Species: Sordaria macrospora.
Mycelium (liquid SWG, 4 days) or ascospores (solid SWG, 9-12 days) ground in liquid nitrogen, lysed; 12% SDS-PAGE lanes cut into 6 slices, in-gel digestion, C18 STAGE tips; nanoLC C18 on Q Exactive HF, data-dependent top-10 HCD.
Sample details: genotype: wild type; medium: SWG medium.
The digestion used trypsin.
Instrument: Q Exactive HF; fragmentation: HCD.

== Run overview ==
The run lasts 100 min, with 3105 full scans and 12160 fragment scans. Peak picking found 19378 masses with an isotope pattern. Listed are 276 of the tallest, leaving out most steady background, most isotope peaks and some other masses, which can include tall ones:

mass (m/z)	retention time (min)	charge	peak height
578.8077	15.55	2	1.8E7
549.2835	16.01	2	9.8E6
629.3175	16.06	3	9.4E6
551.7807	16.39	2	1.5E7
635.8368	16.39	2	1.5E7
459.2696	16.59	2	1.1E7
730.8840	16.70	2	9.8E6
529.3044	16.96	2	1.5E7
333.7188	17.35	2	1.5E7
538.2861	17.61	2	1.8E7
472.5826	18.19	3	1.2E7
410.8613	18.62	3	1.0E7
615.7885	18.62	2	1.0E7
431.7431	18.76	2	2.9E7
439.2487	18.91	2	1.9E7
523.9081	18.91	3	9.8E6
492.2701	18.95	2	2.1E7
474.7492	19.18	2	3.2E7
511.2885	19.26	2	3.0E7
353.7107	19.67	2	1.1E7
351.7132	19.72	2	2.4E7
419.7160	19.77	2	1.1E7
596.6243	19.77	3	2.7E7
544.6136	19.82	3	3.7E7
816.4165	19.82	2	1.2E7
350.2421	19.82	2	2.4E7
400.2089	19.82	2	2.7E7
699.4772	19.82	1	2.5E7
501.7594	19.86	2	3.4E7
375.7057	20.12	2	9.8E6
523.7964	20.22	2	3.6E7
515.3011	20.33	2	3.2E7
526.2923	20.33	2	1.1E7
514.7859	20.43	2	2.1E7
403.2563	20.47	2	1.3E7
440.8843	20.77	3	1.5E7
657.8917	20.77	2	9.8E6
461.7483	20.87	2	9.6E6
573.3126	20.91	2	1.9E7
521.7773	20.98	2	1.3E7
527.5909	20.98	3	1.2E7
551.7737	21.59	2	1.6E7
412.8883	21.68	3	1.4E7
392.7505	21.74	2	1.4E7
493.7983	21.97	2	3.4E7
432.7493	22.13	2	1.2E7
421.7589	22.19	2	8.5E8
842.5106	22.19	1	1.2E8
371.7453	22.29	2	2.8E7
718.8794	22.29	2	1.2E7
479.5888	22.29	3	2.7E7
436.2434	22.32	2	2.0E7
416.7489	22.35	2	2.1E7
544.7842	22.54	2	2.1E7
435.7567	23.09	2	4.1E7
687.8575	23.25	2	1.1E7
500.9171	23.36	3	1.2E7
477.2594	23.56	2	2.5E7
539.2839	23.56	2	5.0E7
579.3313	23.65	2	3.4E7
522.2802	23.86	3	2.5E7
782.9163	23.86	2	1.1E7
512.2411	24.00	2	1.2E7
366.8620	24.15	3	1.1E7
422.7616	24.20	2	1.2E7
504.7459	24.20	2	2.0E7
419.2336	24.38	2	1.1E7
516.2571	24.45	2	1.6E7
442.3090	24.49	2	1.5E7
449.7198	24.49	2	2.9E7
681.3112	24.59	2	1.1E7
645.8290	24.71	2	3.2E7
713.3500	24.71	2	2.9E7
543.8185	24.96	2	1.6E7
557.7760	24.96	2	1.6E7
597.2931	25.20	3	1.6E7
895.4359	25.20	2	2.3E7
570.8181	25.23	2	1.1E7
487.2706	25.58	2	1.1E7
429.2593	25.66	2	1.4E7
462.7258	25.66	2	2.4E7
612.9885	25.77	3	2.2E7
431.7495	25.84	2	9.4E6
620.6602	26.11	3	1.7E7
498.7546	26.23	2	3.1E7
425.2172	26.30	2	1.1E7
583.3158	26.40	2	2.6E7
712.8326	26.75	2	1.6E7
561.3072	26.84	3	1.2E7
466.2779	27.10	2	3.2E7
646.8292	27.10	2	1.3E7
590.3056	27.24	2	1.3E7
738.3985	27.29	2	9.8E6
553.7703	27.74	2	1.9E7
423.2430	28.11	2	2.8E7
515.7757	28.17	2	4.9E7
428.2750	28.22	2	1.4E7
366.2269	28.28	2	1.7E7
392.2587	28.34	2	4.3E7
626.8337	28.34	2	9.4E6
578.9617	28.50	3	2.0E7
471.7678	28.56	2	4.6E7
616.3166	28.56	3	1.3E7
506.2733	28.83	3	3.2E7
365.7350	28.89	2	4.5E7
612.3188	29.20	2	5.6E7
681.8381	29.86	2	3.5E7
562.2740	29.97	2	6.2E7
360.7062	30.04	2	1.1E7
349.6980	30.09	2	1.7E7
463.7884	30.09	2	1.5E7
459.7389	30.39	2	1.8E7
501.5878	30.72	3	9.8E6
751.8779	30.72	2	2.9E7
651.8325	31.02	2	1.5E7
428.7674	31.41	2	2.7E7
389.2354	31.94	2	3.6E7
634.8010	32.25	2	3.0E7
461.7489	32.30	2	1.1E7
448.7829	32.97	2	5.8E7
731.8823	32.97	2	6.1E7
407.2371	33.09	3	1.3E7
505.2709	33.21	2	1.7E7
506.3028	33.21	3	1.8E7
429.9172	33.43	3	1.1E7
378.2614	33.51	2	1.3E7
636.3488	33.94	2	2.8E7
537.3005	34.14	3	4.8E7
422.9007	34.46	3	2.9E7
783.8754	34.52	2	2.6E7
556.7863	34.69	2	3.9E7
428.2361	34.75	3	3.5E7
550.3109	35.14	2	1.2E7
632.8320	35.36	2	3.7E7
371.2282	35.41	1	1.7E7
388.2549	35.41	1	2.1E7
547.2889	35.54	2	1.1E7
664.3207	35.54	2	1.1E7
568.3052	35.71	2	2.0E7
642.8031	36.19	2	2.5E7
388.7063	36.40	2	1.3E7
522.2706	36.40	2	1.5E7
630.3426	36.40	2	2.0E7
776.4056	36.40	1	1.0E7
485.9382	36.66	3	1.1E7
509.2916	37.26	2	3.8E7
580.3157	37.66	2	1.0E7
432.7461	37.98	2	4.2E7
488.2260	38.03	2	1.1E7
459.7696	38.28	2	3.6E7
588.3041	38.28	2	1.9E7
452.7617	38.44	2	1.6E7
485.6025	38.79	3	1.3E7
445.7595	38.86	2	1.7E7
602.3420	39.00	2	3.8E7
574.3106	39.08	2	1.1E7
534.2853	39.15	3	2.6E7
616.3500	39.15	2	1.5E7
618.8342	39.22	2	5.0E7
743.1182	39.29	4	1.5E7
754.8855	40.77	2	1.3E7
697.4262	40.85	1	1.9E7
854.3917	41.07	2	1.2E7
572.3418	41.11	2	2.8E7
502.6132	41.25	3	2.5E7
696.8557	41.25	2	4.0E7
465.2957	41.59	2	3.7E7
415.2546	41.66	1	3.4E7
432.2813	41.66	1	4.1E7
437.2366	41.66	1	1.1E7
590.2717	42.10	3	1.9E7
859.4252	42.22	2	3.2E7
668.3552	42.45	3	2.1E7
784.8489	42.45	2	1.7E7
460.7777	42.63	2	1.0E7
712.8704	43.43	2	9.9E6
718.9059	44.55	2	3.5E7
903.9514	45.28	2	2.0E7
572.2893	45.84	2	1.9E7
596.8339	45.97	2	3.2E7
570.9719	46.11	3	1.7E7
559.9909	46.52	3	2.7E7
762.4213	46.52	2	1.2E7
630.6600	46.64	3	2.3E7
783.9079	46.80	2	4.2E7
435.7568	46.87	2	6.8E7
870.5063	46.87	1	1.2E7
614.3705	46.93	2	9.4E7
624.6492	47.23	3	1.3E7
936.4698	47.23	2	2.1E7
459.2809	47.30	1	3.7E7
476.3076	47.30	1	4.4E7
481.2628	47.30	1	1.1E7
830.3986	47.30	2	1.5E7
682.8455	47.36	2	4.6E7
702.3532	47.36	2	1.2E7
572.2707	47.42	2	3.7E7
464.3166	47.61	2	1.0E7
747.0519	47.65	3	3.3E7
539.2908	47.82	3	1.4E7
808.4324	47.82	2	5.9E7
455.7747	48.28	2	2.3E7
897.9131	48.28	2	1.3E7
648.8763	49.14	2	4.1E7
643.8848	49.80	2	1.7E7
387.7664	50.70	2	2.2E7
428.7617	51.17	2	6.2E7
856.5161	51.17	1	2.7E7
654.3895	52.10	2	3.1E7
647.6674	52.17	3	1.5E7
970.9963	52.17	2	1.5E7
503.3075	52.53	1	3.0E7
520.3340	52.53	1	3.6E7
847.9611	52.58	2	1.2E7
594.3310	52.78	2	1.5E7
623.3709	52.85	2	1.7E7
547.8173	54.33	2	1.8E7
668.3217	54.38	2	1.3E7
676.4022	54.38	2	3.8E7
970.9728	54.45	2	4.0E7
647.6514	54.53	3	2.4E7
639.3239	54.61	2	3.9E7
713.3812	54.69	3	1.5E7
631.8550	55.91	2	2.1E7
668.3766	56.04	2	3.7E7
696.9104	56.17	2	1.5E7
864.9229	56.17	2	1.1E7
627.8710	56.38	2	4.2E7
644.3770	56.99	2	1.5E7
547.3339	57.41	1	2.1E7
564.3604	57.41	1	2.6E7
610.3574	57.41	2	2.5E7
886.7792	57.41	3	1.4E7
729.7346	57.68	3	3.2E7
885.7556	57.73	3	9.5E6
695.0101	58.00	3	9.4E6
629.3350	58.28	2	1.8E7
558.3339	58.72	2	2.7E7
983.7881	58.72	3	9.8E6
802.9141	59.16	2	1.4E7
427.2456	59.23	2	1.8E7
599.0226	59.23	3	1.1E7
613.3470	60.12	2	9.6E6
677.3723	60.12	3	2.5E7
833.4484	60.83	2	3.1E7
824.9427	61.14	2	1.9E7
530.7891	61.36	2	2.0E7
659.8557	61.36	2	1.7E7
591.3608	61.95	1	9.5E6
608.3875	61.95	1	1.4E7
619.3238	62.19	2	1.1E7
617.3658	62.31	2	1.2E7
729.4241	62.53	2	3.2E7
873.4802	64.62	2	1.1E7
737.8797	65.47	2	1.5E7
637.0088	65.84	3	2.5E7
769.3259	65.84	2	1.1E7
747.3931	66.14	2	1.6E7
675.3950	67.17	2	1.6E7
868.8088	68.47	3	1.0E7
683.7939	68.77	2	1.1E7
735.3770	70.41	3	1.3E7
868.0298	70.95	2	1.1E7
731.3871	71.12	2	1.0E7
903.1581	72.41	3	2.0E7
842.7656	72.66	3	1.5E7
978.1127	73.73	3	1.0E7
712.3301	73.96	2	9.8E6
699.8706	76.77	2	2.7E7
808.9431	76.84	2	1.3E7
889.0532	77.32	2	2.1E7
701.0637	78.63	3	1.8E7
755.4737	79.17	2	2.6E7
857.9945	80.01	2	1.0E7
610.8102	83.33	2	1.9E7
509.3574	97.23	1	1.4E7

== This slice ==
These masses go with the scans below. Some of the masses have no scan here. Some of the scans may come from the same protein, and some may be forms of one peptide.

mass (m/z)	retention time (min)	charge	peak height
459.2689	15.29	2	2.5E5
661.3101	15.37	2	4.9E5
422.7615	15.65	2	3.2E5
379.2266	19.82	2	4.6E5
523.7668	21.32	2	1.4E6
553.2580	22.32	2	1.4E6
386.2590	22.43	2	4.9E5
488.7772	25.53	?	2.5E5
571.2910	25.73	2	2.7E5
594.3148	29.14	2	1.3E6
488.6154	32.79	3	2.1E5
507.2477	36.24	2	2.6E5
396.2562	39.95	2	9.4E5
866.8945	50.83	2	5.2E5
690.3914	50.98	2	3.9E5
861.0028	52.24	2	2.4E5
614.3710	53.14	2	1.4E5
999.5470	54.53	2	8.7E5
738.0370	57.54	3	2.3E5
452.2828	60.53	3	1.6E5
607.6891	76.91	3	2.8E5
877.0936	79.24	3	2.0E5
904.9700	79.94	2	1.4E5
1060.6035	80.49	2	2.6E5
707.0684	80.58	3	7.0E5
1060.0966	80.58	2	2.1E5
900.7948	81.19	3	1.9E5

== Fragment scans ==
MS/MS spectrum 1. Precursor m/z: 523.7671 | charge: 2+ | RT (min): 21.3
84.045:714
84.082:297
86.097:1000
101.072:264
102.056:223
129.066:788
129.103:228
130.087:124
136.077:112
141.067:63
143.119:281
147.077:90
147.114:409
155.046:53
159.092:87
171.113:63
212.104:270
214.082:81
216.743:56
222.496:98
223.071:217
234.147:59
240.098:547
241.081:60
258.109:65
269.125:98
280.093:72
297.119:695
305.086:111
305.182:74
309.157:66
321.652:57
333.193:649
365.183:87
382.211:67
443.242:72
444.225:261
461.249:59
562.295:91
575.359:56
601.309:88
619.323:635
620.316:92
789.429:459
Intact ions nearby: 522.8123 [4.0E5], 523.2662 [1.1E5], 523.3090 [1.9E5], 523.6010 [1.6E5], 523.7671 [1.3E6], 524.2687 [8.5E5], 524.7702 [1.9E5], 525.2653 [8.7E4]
Peaks accounted for:
84.045	immonium E-H2O
84.082	immonium K-NH3
86.097	immonium L/I
101.072	immonium Q
102.056	a1
129.103	y1-H2O
130.087	y1-NH3
143.119	int(GL-CO)
147.114	y1
159.092	immonium W
171.113	int(GL)
240.098	b2-H2O
241.081	b2-NH3
258.109	b2
297.119	b3-H2O
333.193	y2
443.242	y3-H2O
444.225	y3-NH3
461.249	y3
562.295	y4
601.309	y5-H2O
619.323	y5
789.429	y7
Rank 1: EQGLGTQWK [confident, 99%]
From: Ribose-5-phosphate isomerase (SMACR_12866, A0A8S8ZPQ9)

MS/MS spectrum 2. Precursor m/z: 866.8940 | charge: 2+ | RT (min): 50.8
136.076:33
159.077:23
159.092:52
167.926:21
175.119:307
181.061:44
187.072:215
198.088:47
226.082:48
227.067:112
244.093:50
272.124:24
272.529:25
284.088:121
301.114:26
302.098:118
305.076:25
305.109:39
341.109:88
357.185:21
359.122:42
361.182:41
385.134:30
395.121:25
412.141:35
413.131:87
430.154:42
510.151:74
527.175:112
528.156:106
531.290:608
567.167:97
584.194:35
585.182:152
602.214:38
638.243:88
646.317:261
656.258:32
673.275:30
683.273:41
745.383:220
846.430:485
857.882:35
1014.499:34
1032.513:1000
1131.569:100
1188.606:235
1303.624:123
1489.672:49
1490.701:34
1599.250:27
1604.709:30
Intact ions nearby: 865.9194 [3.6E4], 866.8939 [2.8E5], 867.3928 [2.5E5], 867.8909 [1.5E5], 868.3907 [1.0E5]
Peaks accounted for:
159.077	int(GE-CO)
159.092	immonium W
175.119	y1
187.072	int(GE)
226.082	b2-H2O
227.067	b2-NH3
244.093	b2
272.124	int(DGV)
284.088	b3-NH3
301.114	b3
302.098	int(DGE)
359.122	int(GEDG)
361.182	y3
412.141	b4-H2O
413.131	b4-NH3
430.154	b4
527.175	b5-H2O
528.156	b5-NH3
531.290	y5
584.194	b6-H2O
585.182	b6-NH3
602.214	b6
646.317	y6
683.273	b7-H2O
745.383	y7
846.430	y8
857.882	parent-H2O++
1014.499	y9-H2O
1032.513	y9
1131.569	y10
1188.606	y11
1303.624	y12
1489.672	y14
1604.709	y15
Rank 1: QDGEDGVWTVDGLADR [confident, 99%]
From: Ribose-5-phosphate isomerase (SMACR_12866, A0A8S8ZPQ9)

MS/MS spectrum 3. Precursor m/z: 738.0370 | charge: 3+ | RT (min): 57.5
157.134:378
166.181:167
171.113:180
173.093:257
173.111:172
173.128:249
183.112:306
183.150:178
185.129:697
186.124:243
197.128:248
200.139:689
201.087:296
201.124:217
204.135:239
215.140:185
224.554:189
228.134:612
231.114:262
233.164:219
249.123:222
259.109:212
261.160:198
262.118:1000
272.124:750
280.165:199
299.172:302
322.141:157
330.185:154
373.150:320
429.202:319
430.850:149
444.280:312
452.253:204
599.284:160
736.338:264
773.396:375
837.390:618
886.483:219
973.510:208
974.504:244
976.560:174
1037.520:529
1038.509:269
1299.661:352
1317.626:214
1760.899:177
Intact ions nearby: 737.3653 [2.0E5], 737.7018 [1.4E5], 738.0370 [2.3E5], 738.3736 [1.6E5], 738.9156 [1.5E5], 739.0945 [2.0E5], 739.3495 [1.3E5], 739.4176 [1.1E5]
Peaks accounted for:
186.124	y2-H2O
204.135	y2
272.124	b3
452.253	y4
599.284	y5
736.338	y6
773.396	y7-CH4SO
837.390	y7
886.483	y8-CH4SO
973.510	y9-CH4SO
1037.520	y9
Rank 1: AAEFNIALEDVSITHM[Oxidation]TFGK as its M+2 isotope [fairly confident, 90%]
From: Prohibitin (SMACR_05532, A0A8S9A1Q8)

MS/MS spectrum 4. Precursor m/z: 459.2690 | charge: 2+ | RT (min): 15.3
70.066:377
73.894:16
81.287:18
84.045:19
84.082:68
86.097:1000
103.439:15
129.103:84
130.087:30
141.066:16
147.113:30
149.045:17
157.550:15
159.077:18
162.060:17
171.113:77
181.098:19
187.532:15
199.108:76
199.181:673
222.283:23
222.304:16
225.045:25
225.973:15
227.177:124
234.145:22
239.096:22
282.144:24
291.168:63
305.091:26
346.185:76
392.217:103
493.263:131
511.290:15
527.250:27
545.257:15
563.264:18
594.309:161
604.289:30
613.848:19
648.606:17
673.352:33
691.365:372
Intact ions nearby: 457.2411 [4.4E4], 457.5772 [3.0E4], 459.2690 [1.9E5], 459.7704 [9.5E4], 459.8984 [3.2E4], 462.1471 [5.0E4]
Peaks accounted for:
70.066	immonium P
84.082	immonium K-NH3
86.097	immonium L/I
129.103	y1-H2O
130.087	y1-NH3
141.066	int(TG-H2O)
147.113	y1
159.077	int(TG)
171.113	int(PT-CO)
181.098	int(PT-H2O)
199.108	int(PT)
199.181	a2
227.177	b2
234.145	y2
291.168	y3
346.185	y7++
392.217	y4
493.263	y5
545.257	int(PTTTGS)
594.309	y6
673.352	y7-H2O
691.365	y7
Rank 1: IIPTTTGSK [confident, 99%]
From: Prohibitin (SMACR_05532, A0A8S9A1Q8)

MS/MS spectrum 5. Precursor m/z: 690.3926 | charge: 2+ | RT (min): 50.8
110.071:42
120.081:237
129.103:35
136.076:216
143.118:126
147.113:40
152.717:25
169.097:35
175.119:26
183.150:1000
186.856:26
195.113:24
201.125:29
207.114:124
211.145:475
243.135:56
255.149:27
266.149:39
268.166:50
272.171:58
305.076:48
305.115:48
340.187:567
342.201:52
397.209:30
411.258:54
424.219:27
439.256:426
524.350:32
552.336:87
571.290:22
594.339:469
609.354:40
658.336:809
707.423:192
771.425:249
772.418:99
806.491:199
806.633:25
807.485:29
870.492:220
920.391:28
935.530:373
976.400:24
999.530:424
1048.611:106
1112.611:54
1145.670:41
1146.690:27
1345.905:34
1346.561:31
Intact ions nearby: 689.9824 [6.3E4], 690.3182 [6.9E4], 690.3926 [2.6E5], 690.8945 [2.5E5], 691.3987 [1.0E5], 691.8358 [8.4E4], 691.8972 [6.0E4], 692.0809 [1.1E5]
Peaks accounted for:
143.118	a2
175.119	y1
255.149	y2-NH3
268.166	b3
272.171	y2
340.187	int(PIE)
342.201	int(IEV)
439.256	int(PIEV)
552.336	int(PIEVL)
594.339	y6-CH4SO
609.354	b6
658.336	y6
707.423	y7-CH4SO
771.425	y7
806.491	y8-CH4SO
870.492	y8
935.530	y9-CH4SO
999.530	y9
1048.611	y10-CH4SO
1112.611	y10
1145.670	y11-CH4SO
Rank 1: GIPIEVLPM[Oxidation]AAPR [confident, 99%]
From: Ribose-5-phosphate isomerase (SMACR_12866, A0A8S8ZPQ9)

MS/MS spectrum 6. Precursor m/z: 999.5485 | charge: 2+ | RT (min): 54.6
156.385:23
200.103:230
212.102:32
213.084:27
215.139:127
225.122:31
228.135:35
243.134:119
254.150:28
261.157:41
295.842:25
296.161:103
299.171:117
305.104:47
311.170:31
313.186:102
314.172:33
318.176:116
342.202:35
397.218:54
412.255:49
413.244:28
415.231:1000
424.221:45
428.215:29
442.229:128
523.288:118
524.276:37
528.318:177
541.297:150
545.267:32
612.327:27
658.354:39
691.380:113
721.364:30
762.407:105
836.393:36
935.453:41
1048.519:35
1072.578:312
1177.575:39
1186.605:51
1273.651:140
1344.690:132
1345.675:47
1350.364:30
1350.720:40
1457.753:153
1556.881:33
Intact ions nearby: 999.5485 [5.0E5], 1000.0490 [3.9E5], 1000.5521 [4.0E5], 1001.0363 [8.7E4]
Peaks accounted for:
200.103	int(AQ)
212.102	int(NP)
215.139	a2
225.122	b2-H2O
228.135	int(QV)
243.134	b2
261.157	y3
296.161	b3-H2O
299.171	int(AQV)
311.170	int(PNV)
313.186	int(IAQ)
314.172	b3
318.176	y4
412.255	int(IAQV)
415.231	y5
424.221	b4-H2O
442.229	b4
523.288	b5-H2O
524.276	b5-NH3
528.318	y6
541.297	b5
658.354	int(PNVAYL)
691.380	y7
762.407	y8
1072.578	y11
1186.605	y12
1273.651	y13
1344.690	y14
1457.753	y15
Rank 1: EIAQVLASNPNVAYLPGGGK [fairly confident, 90%]
From: Prohibitin (SMACR_05532, A0A8S9A1Q8)

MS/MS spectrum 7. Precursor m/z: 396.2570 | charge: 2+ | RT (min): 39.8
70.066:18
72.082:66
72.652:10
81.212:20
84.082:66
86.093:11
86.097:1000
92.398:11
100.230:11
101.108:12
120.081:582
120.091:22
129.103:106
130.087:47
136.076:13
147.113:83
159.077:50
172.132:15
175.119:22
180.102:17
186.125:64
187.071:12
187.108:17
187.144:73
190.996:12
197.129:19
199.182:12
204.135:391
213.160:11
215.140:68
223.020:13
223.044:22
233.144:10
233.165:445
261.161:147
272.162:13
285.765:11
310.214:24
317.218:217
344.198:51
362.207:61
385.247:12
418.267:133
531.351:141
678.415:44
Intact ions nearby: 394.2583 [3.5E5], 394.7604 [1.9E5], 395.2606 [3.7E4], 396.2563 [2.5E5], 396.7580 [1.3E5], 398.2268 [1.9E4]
Peaks accounted for:
84.082	immonium K-NH3
86.097	immonium L/I
101.108	immonium K
120.081	immonium F
129.103	y1-H2O
130.087	y1-NH3
147.113	y1
186.125	y2-H2O
187.108	y2-NH3
187.144	int(LT-CO)
197.129	int(LT-H2O)
204.135	y2
215.140	int(LT)
233.165	a2
261.161	b2
272.162	int(TIG)
317.218	y3
344.198	int(FLT-H2O)
362.207	int(FLT)
385.247	int(LTIG)
418.267	y4
531.351	y5
678.415	y6
Rank 1: LFLTIGK [confident, 99%]
From: uracil phosphoribosyltransferase (SMACR_00078, A0A8S8ZHV5)

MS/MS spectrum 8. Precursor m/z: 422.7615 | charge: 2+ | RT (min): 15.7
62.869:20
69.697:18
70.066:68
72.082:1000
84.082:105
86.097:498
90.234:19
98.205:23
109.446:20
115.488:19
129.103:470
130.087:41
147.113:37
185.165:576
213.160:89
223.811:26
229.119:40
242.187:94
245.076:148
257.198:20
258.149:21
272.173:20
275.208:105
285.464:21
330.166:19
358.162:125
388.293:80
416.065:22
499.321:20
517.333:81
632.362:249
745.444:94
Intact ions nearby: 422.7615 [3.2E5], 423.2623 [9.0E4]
Peaks accounted for:
72.082	immonium V
84.082	immonium K-NH3
86.097	immonium L/I
129.103	y1-H2O
130.087	y1-NH3
147.113	y1
185.165	a2
213.160	b2
229.119	int(LD)
242.187	int(LK)
245.076	int(DE)
257.198	y2-H2O
275.208	y2
358.162	int(LDE)
388.293	y3
499.321	y4-H2O
517.333	y4
632.362	y5
745.444	y6
Rank 1: VLDELKK [confident, 99%]
From: Ribose-5-phosphate isomerase (SMACR_12866, A0A8S8ZPQ9)

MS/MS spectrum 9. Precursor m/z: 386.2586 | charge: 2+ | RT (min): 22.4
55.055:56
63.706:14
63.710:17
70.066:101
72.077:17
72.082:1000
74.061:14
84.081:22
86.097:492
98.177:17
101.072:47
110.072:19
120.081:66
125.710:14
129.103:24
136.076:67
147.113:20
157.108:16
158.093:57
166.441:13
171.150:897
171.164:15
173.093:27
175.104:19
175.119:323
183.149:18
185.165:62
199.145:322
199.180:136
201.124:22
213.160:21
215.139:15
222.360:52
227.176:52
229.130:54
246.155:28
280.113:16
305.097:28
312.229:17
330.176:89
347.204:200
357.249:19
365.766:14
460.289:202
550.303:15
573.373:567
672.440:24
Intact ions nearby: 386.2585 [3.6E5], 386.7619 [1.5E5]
Peaks accounted for:
72.082	immonium V
74.061	immonium T
86.097	immonium L/I
157.108	y1-H2O
158.093	y1-NH3
171.150	a2
173.093	int(TA)
175.119	y1
185.165	int(VL-CO)
199.145	b2
199.180	int(LI-CO)
213.160	int(VL)
215.139	int(IT)
227.176	int(LI)
229.130	y2-NH3
246.155	y2
312.229	b3
330.176	y3-NH3
347.204	y3
460.289	y4
573.373	y5
672.440	y6
Rank 1: VVLITAR [confident, 99%]
From: Uncharacterized protein (SMACR_08846, A0A8S9A166)

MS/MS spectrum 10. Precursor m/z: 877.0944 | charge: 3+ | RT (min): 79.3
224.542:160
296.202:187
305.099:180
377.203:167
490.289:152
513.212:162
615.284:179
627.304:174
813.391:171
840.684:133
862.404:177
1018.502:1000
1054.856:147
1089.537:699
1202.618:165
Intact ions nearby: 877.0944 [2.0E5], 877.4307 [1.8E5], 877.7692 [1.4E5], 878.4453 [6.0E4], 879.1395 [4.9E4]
Peaks accounted for:
377.203	y3
490.289	y4
615.284	b5
862.404	y7
1018.502	y9
1089.537	y10
1202.618	y11
Rank 1: VAEEWPEGTEIWLAGVDQELTEK [fairly confident, 90%]
From: uracil phosphoribosyltransferase (SMACR_00078, A0A8S8ZHV5)

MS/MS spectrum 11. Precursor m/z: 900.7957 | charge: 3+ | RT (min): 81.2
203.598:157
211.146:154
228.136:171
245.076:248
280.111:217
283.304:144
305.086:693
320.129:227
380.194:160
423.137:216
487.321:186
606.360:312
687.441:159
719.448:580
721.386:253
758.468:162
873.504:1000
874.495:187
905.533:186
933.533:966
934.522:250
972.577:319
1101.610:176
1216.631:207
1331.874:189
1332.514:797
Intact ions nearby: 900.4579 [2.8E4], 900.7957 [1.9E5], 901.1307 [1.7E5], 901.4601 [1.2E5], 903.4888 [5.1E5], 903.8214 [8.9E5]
Peaks accounted for:
211.146	b2
228.136	int(LN)
245.076	int(DE)
380.194	int(PPGQ)
487.321	y4
606.360	b6
687.441	y6
719.448	b7
758.468	y7
873.504	y8
933.533	b9
972.577	y9
1101.610	y10
1216.631	y11
Rank 1: LPPGQLLDVC[Carbamidomethyl]FDGADEVDASLNLIK as its M+1 isotope [fairly confident, 90%]
From: Ribose-5-phosphate isomerase (SMACR_12866, A0A8S8ZPQ9)

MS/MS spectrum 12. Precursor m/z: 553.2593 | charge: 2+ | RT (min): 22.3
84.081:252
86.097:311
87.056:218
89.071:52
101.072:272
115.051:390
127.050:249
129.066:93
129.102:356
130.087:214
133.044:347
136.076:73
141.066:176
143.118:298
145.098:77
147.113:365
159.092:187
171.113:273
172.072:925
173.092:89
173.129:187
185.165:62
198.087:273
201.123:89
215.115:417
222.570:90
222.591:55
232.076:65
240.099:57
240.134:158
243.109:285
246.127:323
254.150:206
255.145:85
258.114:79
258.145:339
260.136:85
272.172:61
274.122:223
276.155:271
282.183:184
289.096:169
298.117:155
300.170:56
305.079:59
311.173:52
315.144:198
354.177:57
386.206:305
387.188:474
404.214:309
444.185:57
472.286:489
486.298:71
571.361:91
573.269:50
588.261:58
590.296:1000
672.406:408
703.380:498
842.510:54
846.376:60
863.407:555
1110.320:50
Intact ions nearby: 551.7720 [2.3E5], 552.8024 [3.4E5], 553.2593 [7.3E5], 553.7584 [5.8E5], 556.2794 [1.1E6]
Peaks accounted for:
84.081	immonium K-NH3
86.097	immonium L/I
87.056	a2
101.072	immonium Q
115.051	b2
129.066	int(GA)
129.102	y1-H2O
130.087	y1-NH3
133.044	immonium C(cam)
147.113	y1
159.092	immonium W
172.072	b3
215.115	a4
232.076	int(AC[Carbamidomethyl])
243.109	b4
246.127	int(C[Carbamidomethyl]L-CO)
258.145	y2-H2O
274.122	int(C[Carbamidomethyl]L)
276.155	y2
289.096	int(GAC[Carbamidomethyl])
300.170	int(LW)
315.144	int(WQ)
386.206	y3-H2O
387.188	y3-NH3
404.214	y3
444.185	int(WQE)
573.269	y4-NH3
588.261	int(C[Carbamidomethyl]LWQ)
590.296	y4
703.380	y5
846.376	y6-NH3
863.407	y6
Rank 1: GGGAC[Carbamidomethyl]LWQEK [confident, 99%]
From: Ribose-5-phosphate isomerase (SMACR_12866, A0A8S8ZPQ9)

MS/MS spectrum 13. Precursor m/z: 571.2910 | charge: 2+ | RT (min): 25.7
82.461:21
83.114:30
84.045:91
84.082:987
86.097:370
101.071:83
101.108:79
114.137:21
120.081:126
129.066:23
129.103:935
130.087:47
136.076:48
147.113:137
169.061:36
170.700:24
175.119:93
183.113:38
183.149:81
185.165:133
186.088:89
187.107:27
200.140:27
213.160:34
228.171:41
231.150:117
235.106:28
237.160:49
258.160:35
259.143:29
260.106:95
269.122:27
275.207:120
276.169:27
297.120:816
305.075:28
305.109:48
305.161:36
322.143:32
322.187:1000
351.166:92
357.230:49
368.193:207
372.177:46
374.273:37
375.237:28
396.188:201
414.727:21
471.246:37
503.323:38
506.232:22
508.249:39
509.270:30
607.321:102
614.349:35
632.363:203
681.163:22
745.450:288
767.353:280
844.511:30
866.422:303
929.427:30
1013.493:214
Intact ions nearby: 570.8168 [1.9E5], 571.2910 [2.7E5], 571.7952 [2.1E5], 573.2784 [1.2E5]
Peaks accounted for:
84.082	immonium K-NH3
101.108	a1
120.081	immonium F
175.119	y1
258.160	b2-H2O
259.143	b2-NH3
276.169	b2
305.161	y2-NH3
322.187	y2
357.230	b3-H2O
375.237	b3
508.249	y4
607.321	y5
767.353	y6
866.422	y7
1013.493	y8
Rank 1: KFVC[Carbamidomethyl]VADFR [fairly confident, 90%]
From: Ribose-5-phosphate isomerase (SMACR_12866, A0A8S8ZPQ9)

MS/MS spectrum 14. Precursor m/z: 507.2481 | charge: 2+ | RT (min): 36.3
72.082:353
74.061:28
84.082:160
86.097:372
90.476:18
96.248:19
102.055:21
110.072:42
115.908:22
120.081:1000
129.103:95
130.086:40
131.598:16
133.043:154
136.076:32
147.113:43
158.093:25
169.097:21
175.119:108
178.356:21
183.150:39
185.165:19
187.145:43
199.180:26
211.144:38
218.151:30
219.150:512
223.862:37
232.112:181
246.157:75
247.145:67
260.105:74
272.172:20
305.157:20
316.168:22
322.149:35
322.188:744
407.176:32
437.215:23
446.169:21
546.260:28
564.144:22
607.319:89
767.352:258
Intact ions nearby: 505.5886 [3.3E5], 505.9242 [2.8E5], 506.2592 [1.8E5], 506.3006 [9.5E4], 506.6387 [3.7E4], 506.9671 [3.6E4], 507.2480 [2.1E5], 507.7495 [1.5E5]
Against scan 13, this peptide measures about 128.09 Da lighter. Shared peaks include scan 13's y1, y2, y5 and y6. Moved by the same mass: scan 13's b3 to 247.145 (b2 here).
Peaks accounted for:
72.082	immonium V
120.081	immonium F
133.043	immonium C(cam)
158.093	y1-NH3
175.119	y1
219.150	a2
232.112	int(VC[Carbamidomethyl]-CO)
247.145	b2
260.105	int(VC[Carbamidomethyl])
322.188	y2
407.176	b3
437.215	y3
446.169	int(C[Carbamidomethyl]VAD)
607.319	y5
767.352	y6
Rank 1: FVC[Carbamidomethyl]VADFR [confident, 98%]
From: Ribose-5-phosphate isomerase (SMACR_12866, A0A8S8ZPQ9)

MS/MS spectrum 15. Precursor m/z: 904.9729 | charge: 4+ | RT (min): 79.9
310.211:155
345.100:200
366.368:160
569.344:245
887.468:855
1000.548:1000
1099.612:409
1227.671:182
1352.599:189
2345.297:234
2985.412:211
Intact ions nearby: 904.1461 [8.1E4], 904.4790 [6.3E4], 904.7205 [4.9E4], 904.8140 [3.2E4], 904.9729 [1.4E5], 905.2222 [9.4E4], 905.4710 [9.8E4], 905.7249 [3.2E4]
Peaks accounted for:
345.100	int(DND)
569.344	y5
887.468	y8
1000.548	y9
1099.612	y10
1227.671	y11
Rank 1: IPAIENLGVAGPHDAIDFTDNDIQVLGNFPLSPR as its M+1 isotope [tentative, 55%]
From: U2 small nuclear ribonucleoprotein A' (SMACR_04749, A0A8S9A161), if the peptide is right

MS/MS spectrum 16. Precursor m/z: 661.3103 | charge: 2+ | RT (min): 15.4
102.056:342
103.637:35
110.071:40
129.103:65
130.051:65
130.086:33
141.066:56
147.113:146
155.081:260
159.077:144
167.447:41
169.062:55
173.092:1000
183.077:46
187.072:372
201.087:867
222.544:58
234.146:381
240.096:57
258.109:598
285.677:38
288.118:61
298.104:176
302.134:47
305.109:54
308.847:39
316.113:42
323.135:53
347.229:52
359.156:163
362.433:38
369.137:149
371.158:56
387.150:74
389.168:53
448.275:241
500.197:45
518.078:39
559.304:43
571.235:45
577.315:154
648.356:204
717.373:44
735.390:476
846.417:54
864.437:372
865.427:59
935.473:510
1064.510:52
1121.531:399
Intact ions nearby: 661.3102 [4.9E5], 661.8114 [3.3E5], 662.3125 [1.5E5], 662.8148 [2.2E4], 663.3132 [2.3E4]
Peaks accounted for:
102.056	immonium E
129.103	y1-H2O
130.086	y1-NH3
141.066	int(SA-H2O)
147.113	y1
159.077	int(SA)
169.062	int(EG-H2O)
173.092	a2
183.077	b2-H2O
187.072	int(EG)
201.087	b2
234.146	y2
240.096	b3-H2O
258.109	b3
288.118	int(AES)
298.104	int(EGE-H2O)
302.134	int(AET)
316.113	int(EGE)
347.229	y3
359.156	a4
369.137	b4-H2O
387.150	b4
389.168	int(SAET)
448.275	y4
559.304	y5-H2O
577.315	y5
648.356	y6
717.373	y7-H2O
735.390	y7
846.417	y8-H2O
864.437	y8
935.473	y9
1064.510	y10
1121.531	y11
Rank 1: AEGEAESAETISK [confident, 99%]
From: Prohibitin (SMACR_05532, A0A8S9A1Q8)

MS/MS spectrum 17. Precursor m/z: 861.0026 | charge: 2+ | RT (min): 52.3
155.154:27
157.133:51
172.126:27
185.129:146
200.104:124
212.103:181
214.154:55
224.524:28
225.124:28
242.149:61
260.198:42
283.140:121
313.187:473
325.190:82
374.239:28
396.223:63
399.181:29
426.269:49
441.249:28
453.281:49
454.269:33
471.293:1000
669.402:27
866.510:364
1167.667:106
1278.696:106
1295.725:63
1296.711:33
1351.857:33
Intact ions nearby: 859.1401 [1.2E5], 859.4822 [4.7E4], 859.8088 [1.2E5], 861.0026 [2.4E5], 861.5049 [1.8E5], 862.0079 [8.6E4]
Peaks accounted for:
157.133	a2
185.129	b2
200.104	int(AQ)
212.103	int(PN)
214.154	int(QI-CO)
242.149	int(QI)
260.198	y2
283.140	int(PNA)
313.187	b3
374.239	y3
396.223	int(LPNA)
426.269	b4
441.249	int(AQIQ)
453.281	y4-H2O
454.269	y4-NH3
471.293	y4
866.510	y8
1167.667	y11
1278.696	y12-NH3
1295.725	y12
Rank 1: IAQIQSTLPNAIPNLK [confident, 99%]
From: U2 small nuclear ribonucleoprotein A' (SMACR_04749, A0A8S9A161)

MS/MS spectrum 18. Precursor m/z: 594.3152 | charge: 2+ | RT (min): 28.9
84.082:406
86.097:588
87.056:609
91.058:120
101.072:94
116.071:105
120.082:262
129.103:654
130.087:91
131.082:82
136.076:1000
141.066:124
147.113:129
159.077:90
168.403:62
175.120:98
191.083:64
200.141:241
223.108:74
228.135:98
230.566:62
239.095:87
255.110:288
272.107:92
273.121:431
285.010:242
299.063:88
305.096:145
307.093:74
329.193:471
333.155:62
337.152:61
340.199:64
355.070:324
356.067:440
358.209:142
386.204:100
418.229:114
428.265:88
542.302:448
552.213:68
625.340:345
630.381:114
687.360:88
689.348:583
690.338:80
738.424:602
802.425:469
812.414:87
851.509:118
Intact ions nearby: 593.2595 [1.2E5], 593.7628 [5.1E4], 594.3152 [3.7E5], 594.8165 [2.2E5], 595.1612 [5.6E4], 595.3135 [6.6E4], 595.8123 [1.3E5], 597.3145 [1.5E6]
Peaks accounted for:
86.097	immonium L/I
87.056	immonium N
116.071	y1
131.082	a2
141.066	b2-H2O
159.077	b2
255.110	b3-H2O
273.121	b3
329.193	y3
358.209	a4
386.204	b4
428.265	y4
542.302	y5
625.340	y6-CH4SO
689.348	y6
738.424	y7-CH4SO
802.425	y7
851.509	y8-CH4SO
Rank 1: GTNLLM[Oxidation]NVGRP [confident, 99%]
From: Prohibitin (SMACR_05532, A0A8S9A1Q8)

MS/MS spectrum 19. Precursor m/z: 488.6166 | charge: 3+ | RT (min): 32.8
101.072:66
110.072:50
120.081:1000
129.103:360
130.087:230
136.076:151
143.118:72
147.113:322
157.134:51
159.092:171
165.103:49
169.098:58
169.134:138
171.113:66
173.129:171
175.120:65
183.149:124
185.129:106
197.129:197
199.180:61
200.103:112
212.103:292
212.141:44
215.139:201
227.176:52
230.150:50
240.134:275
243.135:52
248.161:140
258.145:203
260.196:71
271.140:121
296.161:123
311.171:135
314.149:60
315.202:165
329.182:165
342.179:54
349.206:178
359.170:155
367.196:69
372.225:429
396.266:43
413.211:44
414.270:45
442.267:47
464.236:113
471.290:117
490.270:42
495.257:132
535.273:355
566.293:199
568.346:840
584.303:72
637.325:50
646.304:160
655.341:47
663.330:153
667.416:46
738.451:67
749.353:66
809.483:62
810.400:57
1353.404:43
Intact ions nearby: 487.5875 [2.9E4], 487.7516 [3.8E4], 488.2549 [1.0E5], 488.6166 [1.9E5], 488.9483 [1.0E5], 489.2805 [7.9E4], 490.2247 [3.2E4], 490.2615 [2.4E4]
Peaks accounted for:
101.072	immonium Q
129.103	y1-H2O
130.087	y1-NH3
147.113	y1
215.139	a2
243.135	b2
271.140	int(AAQ)
296.161	b3-H2O
315.202	y3
342.179	int(AAQA)
367.196	b4-H2O
372.225	y4
471.290	y5
495.257	b5-H2O
566.293	b6-H2O
568.346	y6
584.303	b6
637.325	b7-H2O
655.341	b7
667.416	y7
738.451	y8
809.483	y9
Rank 1: EIAAQAAAAVPVGPAK [fairly confident, 90%]
From: Uncharacterized protein (SMACR_02941, A0A8S9A0B6)
Another precursor seems to contribute: LGSIAPNFQADTTK [z=3] - b2 171.113, y2 248.161, b3 258.145, y3 349.206, b5 442.267, y4 464.236, y5 535.273, y6 663.330, y7 810.400

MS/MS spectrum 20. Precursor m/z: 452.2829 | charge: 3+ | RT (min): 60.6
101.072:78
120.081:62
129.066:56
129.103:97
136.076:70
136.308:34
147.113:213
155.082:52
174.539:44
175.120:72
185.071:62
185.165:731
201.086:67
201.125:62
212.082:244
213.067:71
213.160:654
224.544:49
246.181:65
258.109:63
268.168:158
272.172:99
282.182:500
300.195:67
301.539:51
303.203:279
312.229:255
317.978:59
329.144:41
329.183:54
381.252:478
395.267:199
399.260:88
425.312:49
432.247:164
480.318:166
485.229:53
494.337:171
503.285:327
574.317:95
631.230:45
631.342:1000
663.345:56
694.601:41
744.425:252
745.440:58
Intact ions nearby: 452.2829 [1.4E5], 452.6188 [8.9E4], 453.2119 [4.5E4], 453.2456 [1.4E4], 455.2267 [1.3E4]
Peaks accounted for:
101.072	int(GA-CO)
129.066	int(GA)
129.103	y1-H2O
147.113	y1
185.165	a2
201.086	int(AE)
201.125	int(LS)
213.160	b2
246.181	y2
258.109	int(AEG)
282.182	int(VLS-H2O)
300.195	int(VLS)
303.203	y3
312.229	b3
329.144	int(GAAE)
399.260	int(VLSV)
425.312	b4
432.247	y4
494.337	b5-H2O
503.285	y5
574.317	y6
631.342	y7
744.425	y8
Rank 1: VIVLSVLGAAEGVK [confident, 99%]
From: uracil phosphoribosyltransferase (SMACR_00078, A0A8S8ZHV5)

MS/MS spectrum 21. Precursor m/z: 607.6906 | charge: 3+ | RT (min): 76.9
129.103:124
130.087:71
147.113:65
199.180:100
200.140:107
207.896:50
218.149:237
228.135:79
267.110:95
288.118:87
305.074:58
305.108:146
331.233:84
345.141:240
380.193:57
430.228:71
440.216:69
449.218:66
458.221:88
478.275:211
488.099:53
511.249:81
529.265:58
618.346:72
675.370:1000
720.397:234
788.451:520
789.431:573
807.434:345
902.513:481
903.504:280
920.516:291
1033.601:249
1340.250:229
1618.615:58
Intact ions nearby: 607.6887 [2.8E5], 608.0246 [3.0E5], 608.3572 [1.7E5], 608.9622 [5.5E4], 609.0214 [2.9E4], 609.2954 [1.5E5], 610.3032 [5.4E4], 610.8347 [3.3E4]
Peaks accounted for:
129.103	y1-H2O
130.087	y1-NH3
147.113	y1
200.140	a2
218.149	y2
228.135	b2
267.110	int(HE)
288.118	int(SEA)
331.233	y3
345.141	int(GSEA)
380.193	int(IHE)
478.275	b4
618.346	y6
675.370	y7
720.397	b6
788.451	y8
789.431	b7-H2O
807.434	b7
902.513	b8-H2O
920.516	b8
1033.601	b9
Rank 1: NLIHEISLLLGSEALAK [confident, 99%]
From: uracil phosphoribosyltransferase (SMACR_00078, A0A8S8ZHV5)

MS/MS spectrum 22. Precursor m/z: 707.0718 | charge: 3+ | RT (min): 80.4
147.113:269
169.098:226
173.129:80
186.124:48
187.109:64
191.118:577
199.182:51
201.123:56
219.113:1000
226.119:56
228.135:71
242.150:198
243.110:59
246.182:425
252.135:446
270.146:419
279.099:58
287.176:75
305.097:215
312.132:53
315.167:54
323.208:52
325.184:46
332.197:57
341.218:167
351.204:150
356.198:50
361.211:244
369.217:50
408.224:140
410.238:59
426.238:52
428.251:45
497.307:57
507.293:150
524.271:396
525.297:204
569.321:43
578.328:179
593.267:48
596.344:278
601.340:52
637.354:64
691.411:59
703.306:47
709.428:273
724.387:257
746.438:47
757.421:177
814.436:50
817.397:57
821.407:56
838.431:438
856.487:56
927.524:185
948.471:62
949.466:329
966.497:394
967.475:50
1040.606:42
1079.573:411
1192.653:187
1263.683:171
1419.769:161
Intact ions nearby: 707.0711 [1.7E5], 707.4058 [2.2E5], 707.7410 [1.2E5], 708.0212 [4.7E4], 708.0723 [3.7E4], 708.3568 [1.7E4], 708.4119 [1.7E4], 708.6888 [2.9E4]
Peaks accounted for:
147.113	y1
169.098	int(PA)
173.129	int(TV-CO)
191.118	a2
201.123	int(TV)
219.113	b2
228.135	int(GVA)
242.150	int(LQ)
243.110	int(QN)
246.182	y2
252.135	int(PAT-H2O)
270.146	int(PAT)
279.099	int(YD)
315.167	int(NSI)
332.197	b3
341.218	int(GVAL)
361.211	y3
524.271	y4
601.340	b6
637.354	y5
724.387	y6
757.421	b8
821.407	y7-NH3
838.431	y7
856.487	b9
927.524	b10
948.471	y8-H2O
949.466	y8-NH3
966.497	y8
1040.606	b11
1079.573	y9
1192.653	y10
1263.683	y11
1419.769	y13
Rank 1: FAIPATVGVALLQNSIYDVK [fairly confident, 90%]
From: Prohibitin (SMACR_05532, A0A8S9A1Q8)

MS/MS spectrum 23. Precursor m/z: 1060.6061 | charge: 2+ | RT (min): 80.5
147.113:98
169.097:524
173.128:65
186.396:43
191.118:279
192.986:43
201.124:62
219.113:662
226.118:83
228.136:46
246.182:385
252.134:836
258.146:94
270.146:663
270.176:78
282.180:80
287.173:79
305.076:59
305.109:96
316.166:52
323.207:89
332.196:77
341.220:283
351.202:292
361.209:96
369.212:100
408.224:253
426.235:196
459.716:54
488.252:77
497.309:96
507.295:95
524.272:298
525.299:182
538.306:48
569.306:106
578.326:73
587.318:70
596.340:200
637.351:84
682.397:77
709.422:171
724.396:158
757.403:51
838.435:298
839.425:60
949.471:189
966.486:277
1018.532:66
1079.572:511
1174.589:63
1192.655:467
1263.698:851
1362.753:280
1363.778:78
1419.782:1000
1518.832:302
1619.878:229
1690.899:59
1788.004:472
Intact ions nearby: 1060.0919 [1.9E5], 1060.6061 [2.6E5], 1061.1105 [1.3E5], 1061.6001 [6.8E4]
Peaks accounted for:
147.113	y1
169.097	int(PA)
173.128	int(TV-CO)
191.118	a2
201.124	int(TV)
219.113	b2
228.136	int(GVA)
246.182	y2
252.134	int(PAT-H2O)
258.146	int(TVG)
270.146	int(PAT)
282.180	int(AIP)
332.196	b3
341.220	int(GVAL)
361.209	y3
369.212	int(PATV)
426.235	int(PATVG)
524.272	y4
525.299	int(PATVGV)
637.351	y5
682.397	b7-H2O
724.396	y6
838.435	y7
949.471	y8-NH3
966.486	y8
1079.572	y9
1192.655	y10
1263.698	y11
1362.753	y12
1419.782	y13
1518.832	y14
1619.878	y15
1788.004	y17
Rank 1: FAIPATVGVALLQNSIYDVK as its M+1 isotope [confident, 99%]
From: Prohibitin (SMACR_05532, A0A8S9A1Q8)

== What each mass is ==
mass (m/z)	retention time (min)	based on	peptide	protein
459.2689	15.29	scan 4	IIPTTTGSK	Prohibitin (A0A8S9A1Q8)
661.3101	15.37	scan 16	AEGEAESAETISK	Prohibitin (A0A8S9A1Q8)
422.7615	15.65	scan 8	VLDELKK	Ribose-5-phosphate isomerase (A0A8S8ZPQ9)
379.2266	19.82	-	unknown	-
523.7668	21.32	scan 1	EQGLGTQWK	Ribose-5-phosphate isomerase (A0A8S8ZPQ9)
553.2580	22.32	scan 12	GGGAC[Carbamidomethyl]LWQEK	Ribose-5-phosphate isomerase (A0A8S8ZPQ9)
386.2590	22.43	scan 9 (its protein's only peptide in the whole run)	VVLITAR	Uncharacterized protein (A0A8S9A166) (rests on one peptide)
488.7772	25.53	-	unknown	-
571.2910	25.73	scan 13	KFVC[Carbamidomethyl]VADFR	Ribose-5-phosphate isomerase (A0A8S8ZPQ9)
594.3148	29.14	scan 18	GTNLLM[Oxidation]NVGRP	Prohibitin (A0A8S9A1Q8)
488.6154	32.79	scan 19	EIAAQAAAAVPVGPAK	Uncharacterized protein (A0A8S9A0B6)
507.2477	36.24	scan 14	FVC[Carbamidomethyl]VADFR	Ribose-5-phosphate isomerase (A0A8S8ZPQ9)
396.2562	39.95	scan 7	LFLTIGK	uracil phosphoribosyltransferase (A0A8S8ZHV5)
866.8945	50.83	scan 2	QDGEDGVWTVDGLADR	Ribose-5-phosphate isomerase (A0A8S8ZPQ9)
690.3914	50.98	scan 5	GIPIEVLPM[Oxidation]AAPR	Ribose-5-phosphate isomerase (A0A8S8ZPQ9)
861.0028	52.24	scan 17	IAQIQSTLPNAIPNLK	U2 small nuclear ribonucleoprotein A' (A0A8S9A161)
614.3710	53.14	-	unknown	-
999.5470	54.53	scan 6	EIAQVLASNPNVAYLPGGGK	Prohibitin (A0A8S9A1Q8)
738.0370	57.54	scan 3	AAEFNIALEDVSITHM[Oxidation]TFGK as its M+2 isotope	Prohibitin (A0A8S9A1Q8)
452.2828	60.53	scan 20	VIVLSVLGAAEGVK	uracil phosphoribosyltransferase (A0A8S8ZHV5)
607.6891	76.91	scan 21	NLIHEISLLLGSEALAK	uracil phosphoribosyltransferase (A0A8S8ZHV5)
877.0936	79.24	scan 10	VAEEWPEGTEIWLAGVDQELTEK	uracil phosphoribosyltransferase (A0A8S8ZHV5)
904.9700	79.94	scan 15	IPAIENLGVAGPHDAIDFTDNDIQVLGNFPLSPR as its M+1 isotope (uncertain)	U2 small nuclear ribonucleoprotein A' (A0A8S9A161), if the peptide is right
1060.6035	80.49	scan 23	FAIPATVGVALLQNSIYDVK as its M+1 isotope	Prohibitin (A0A8S9A1Q8)
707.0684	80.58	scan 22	FAIPATVGVALLQNSIYDVK	Prohibitin (A0A8S9A1Q8)
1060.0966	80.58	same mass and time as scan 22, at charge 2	FAIPATVGVALLQNSIYDVK	Prohibitin (A0A8S9A1Q8)
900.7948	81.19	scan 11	LPPGQLLDVC[Carbamidomethyl]FDGADEVDASLNLIK as its M+1 isotope	Ribose-5-phosphate isomerase (A0A8S8ZPQ9)

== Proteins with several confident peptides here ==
- Scans 1, 2, 5, 8, 11, 12, 13 and 14: 8 peptides of Ribose-5-phosphate isomerase (SMACR_12866, A0A8S8ZPQ9). These scans cover residues 194-228, 236-244, 250-258, 260-279 and 326-341 of its 391 residues.
- Scans 3, 4, 6, 16, 18, 22 and 23: 6 peptides of Prohibitin (SMACR_05532, A0A8S9A1Q8). These scans cover residues 12-31, 75-83, 158-177, 214-226 and 246-276 of its 276 residues.
- Scans 7, 10, 20 and 21: 4 peptides of uracil phosphoribosyltransferase (SMACR_00078, A0A8S8ZHV5). These scans cover residues 35-51, 170-183, 185-207 and 221-227 of its 227 residues.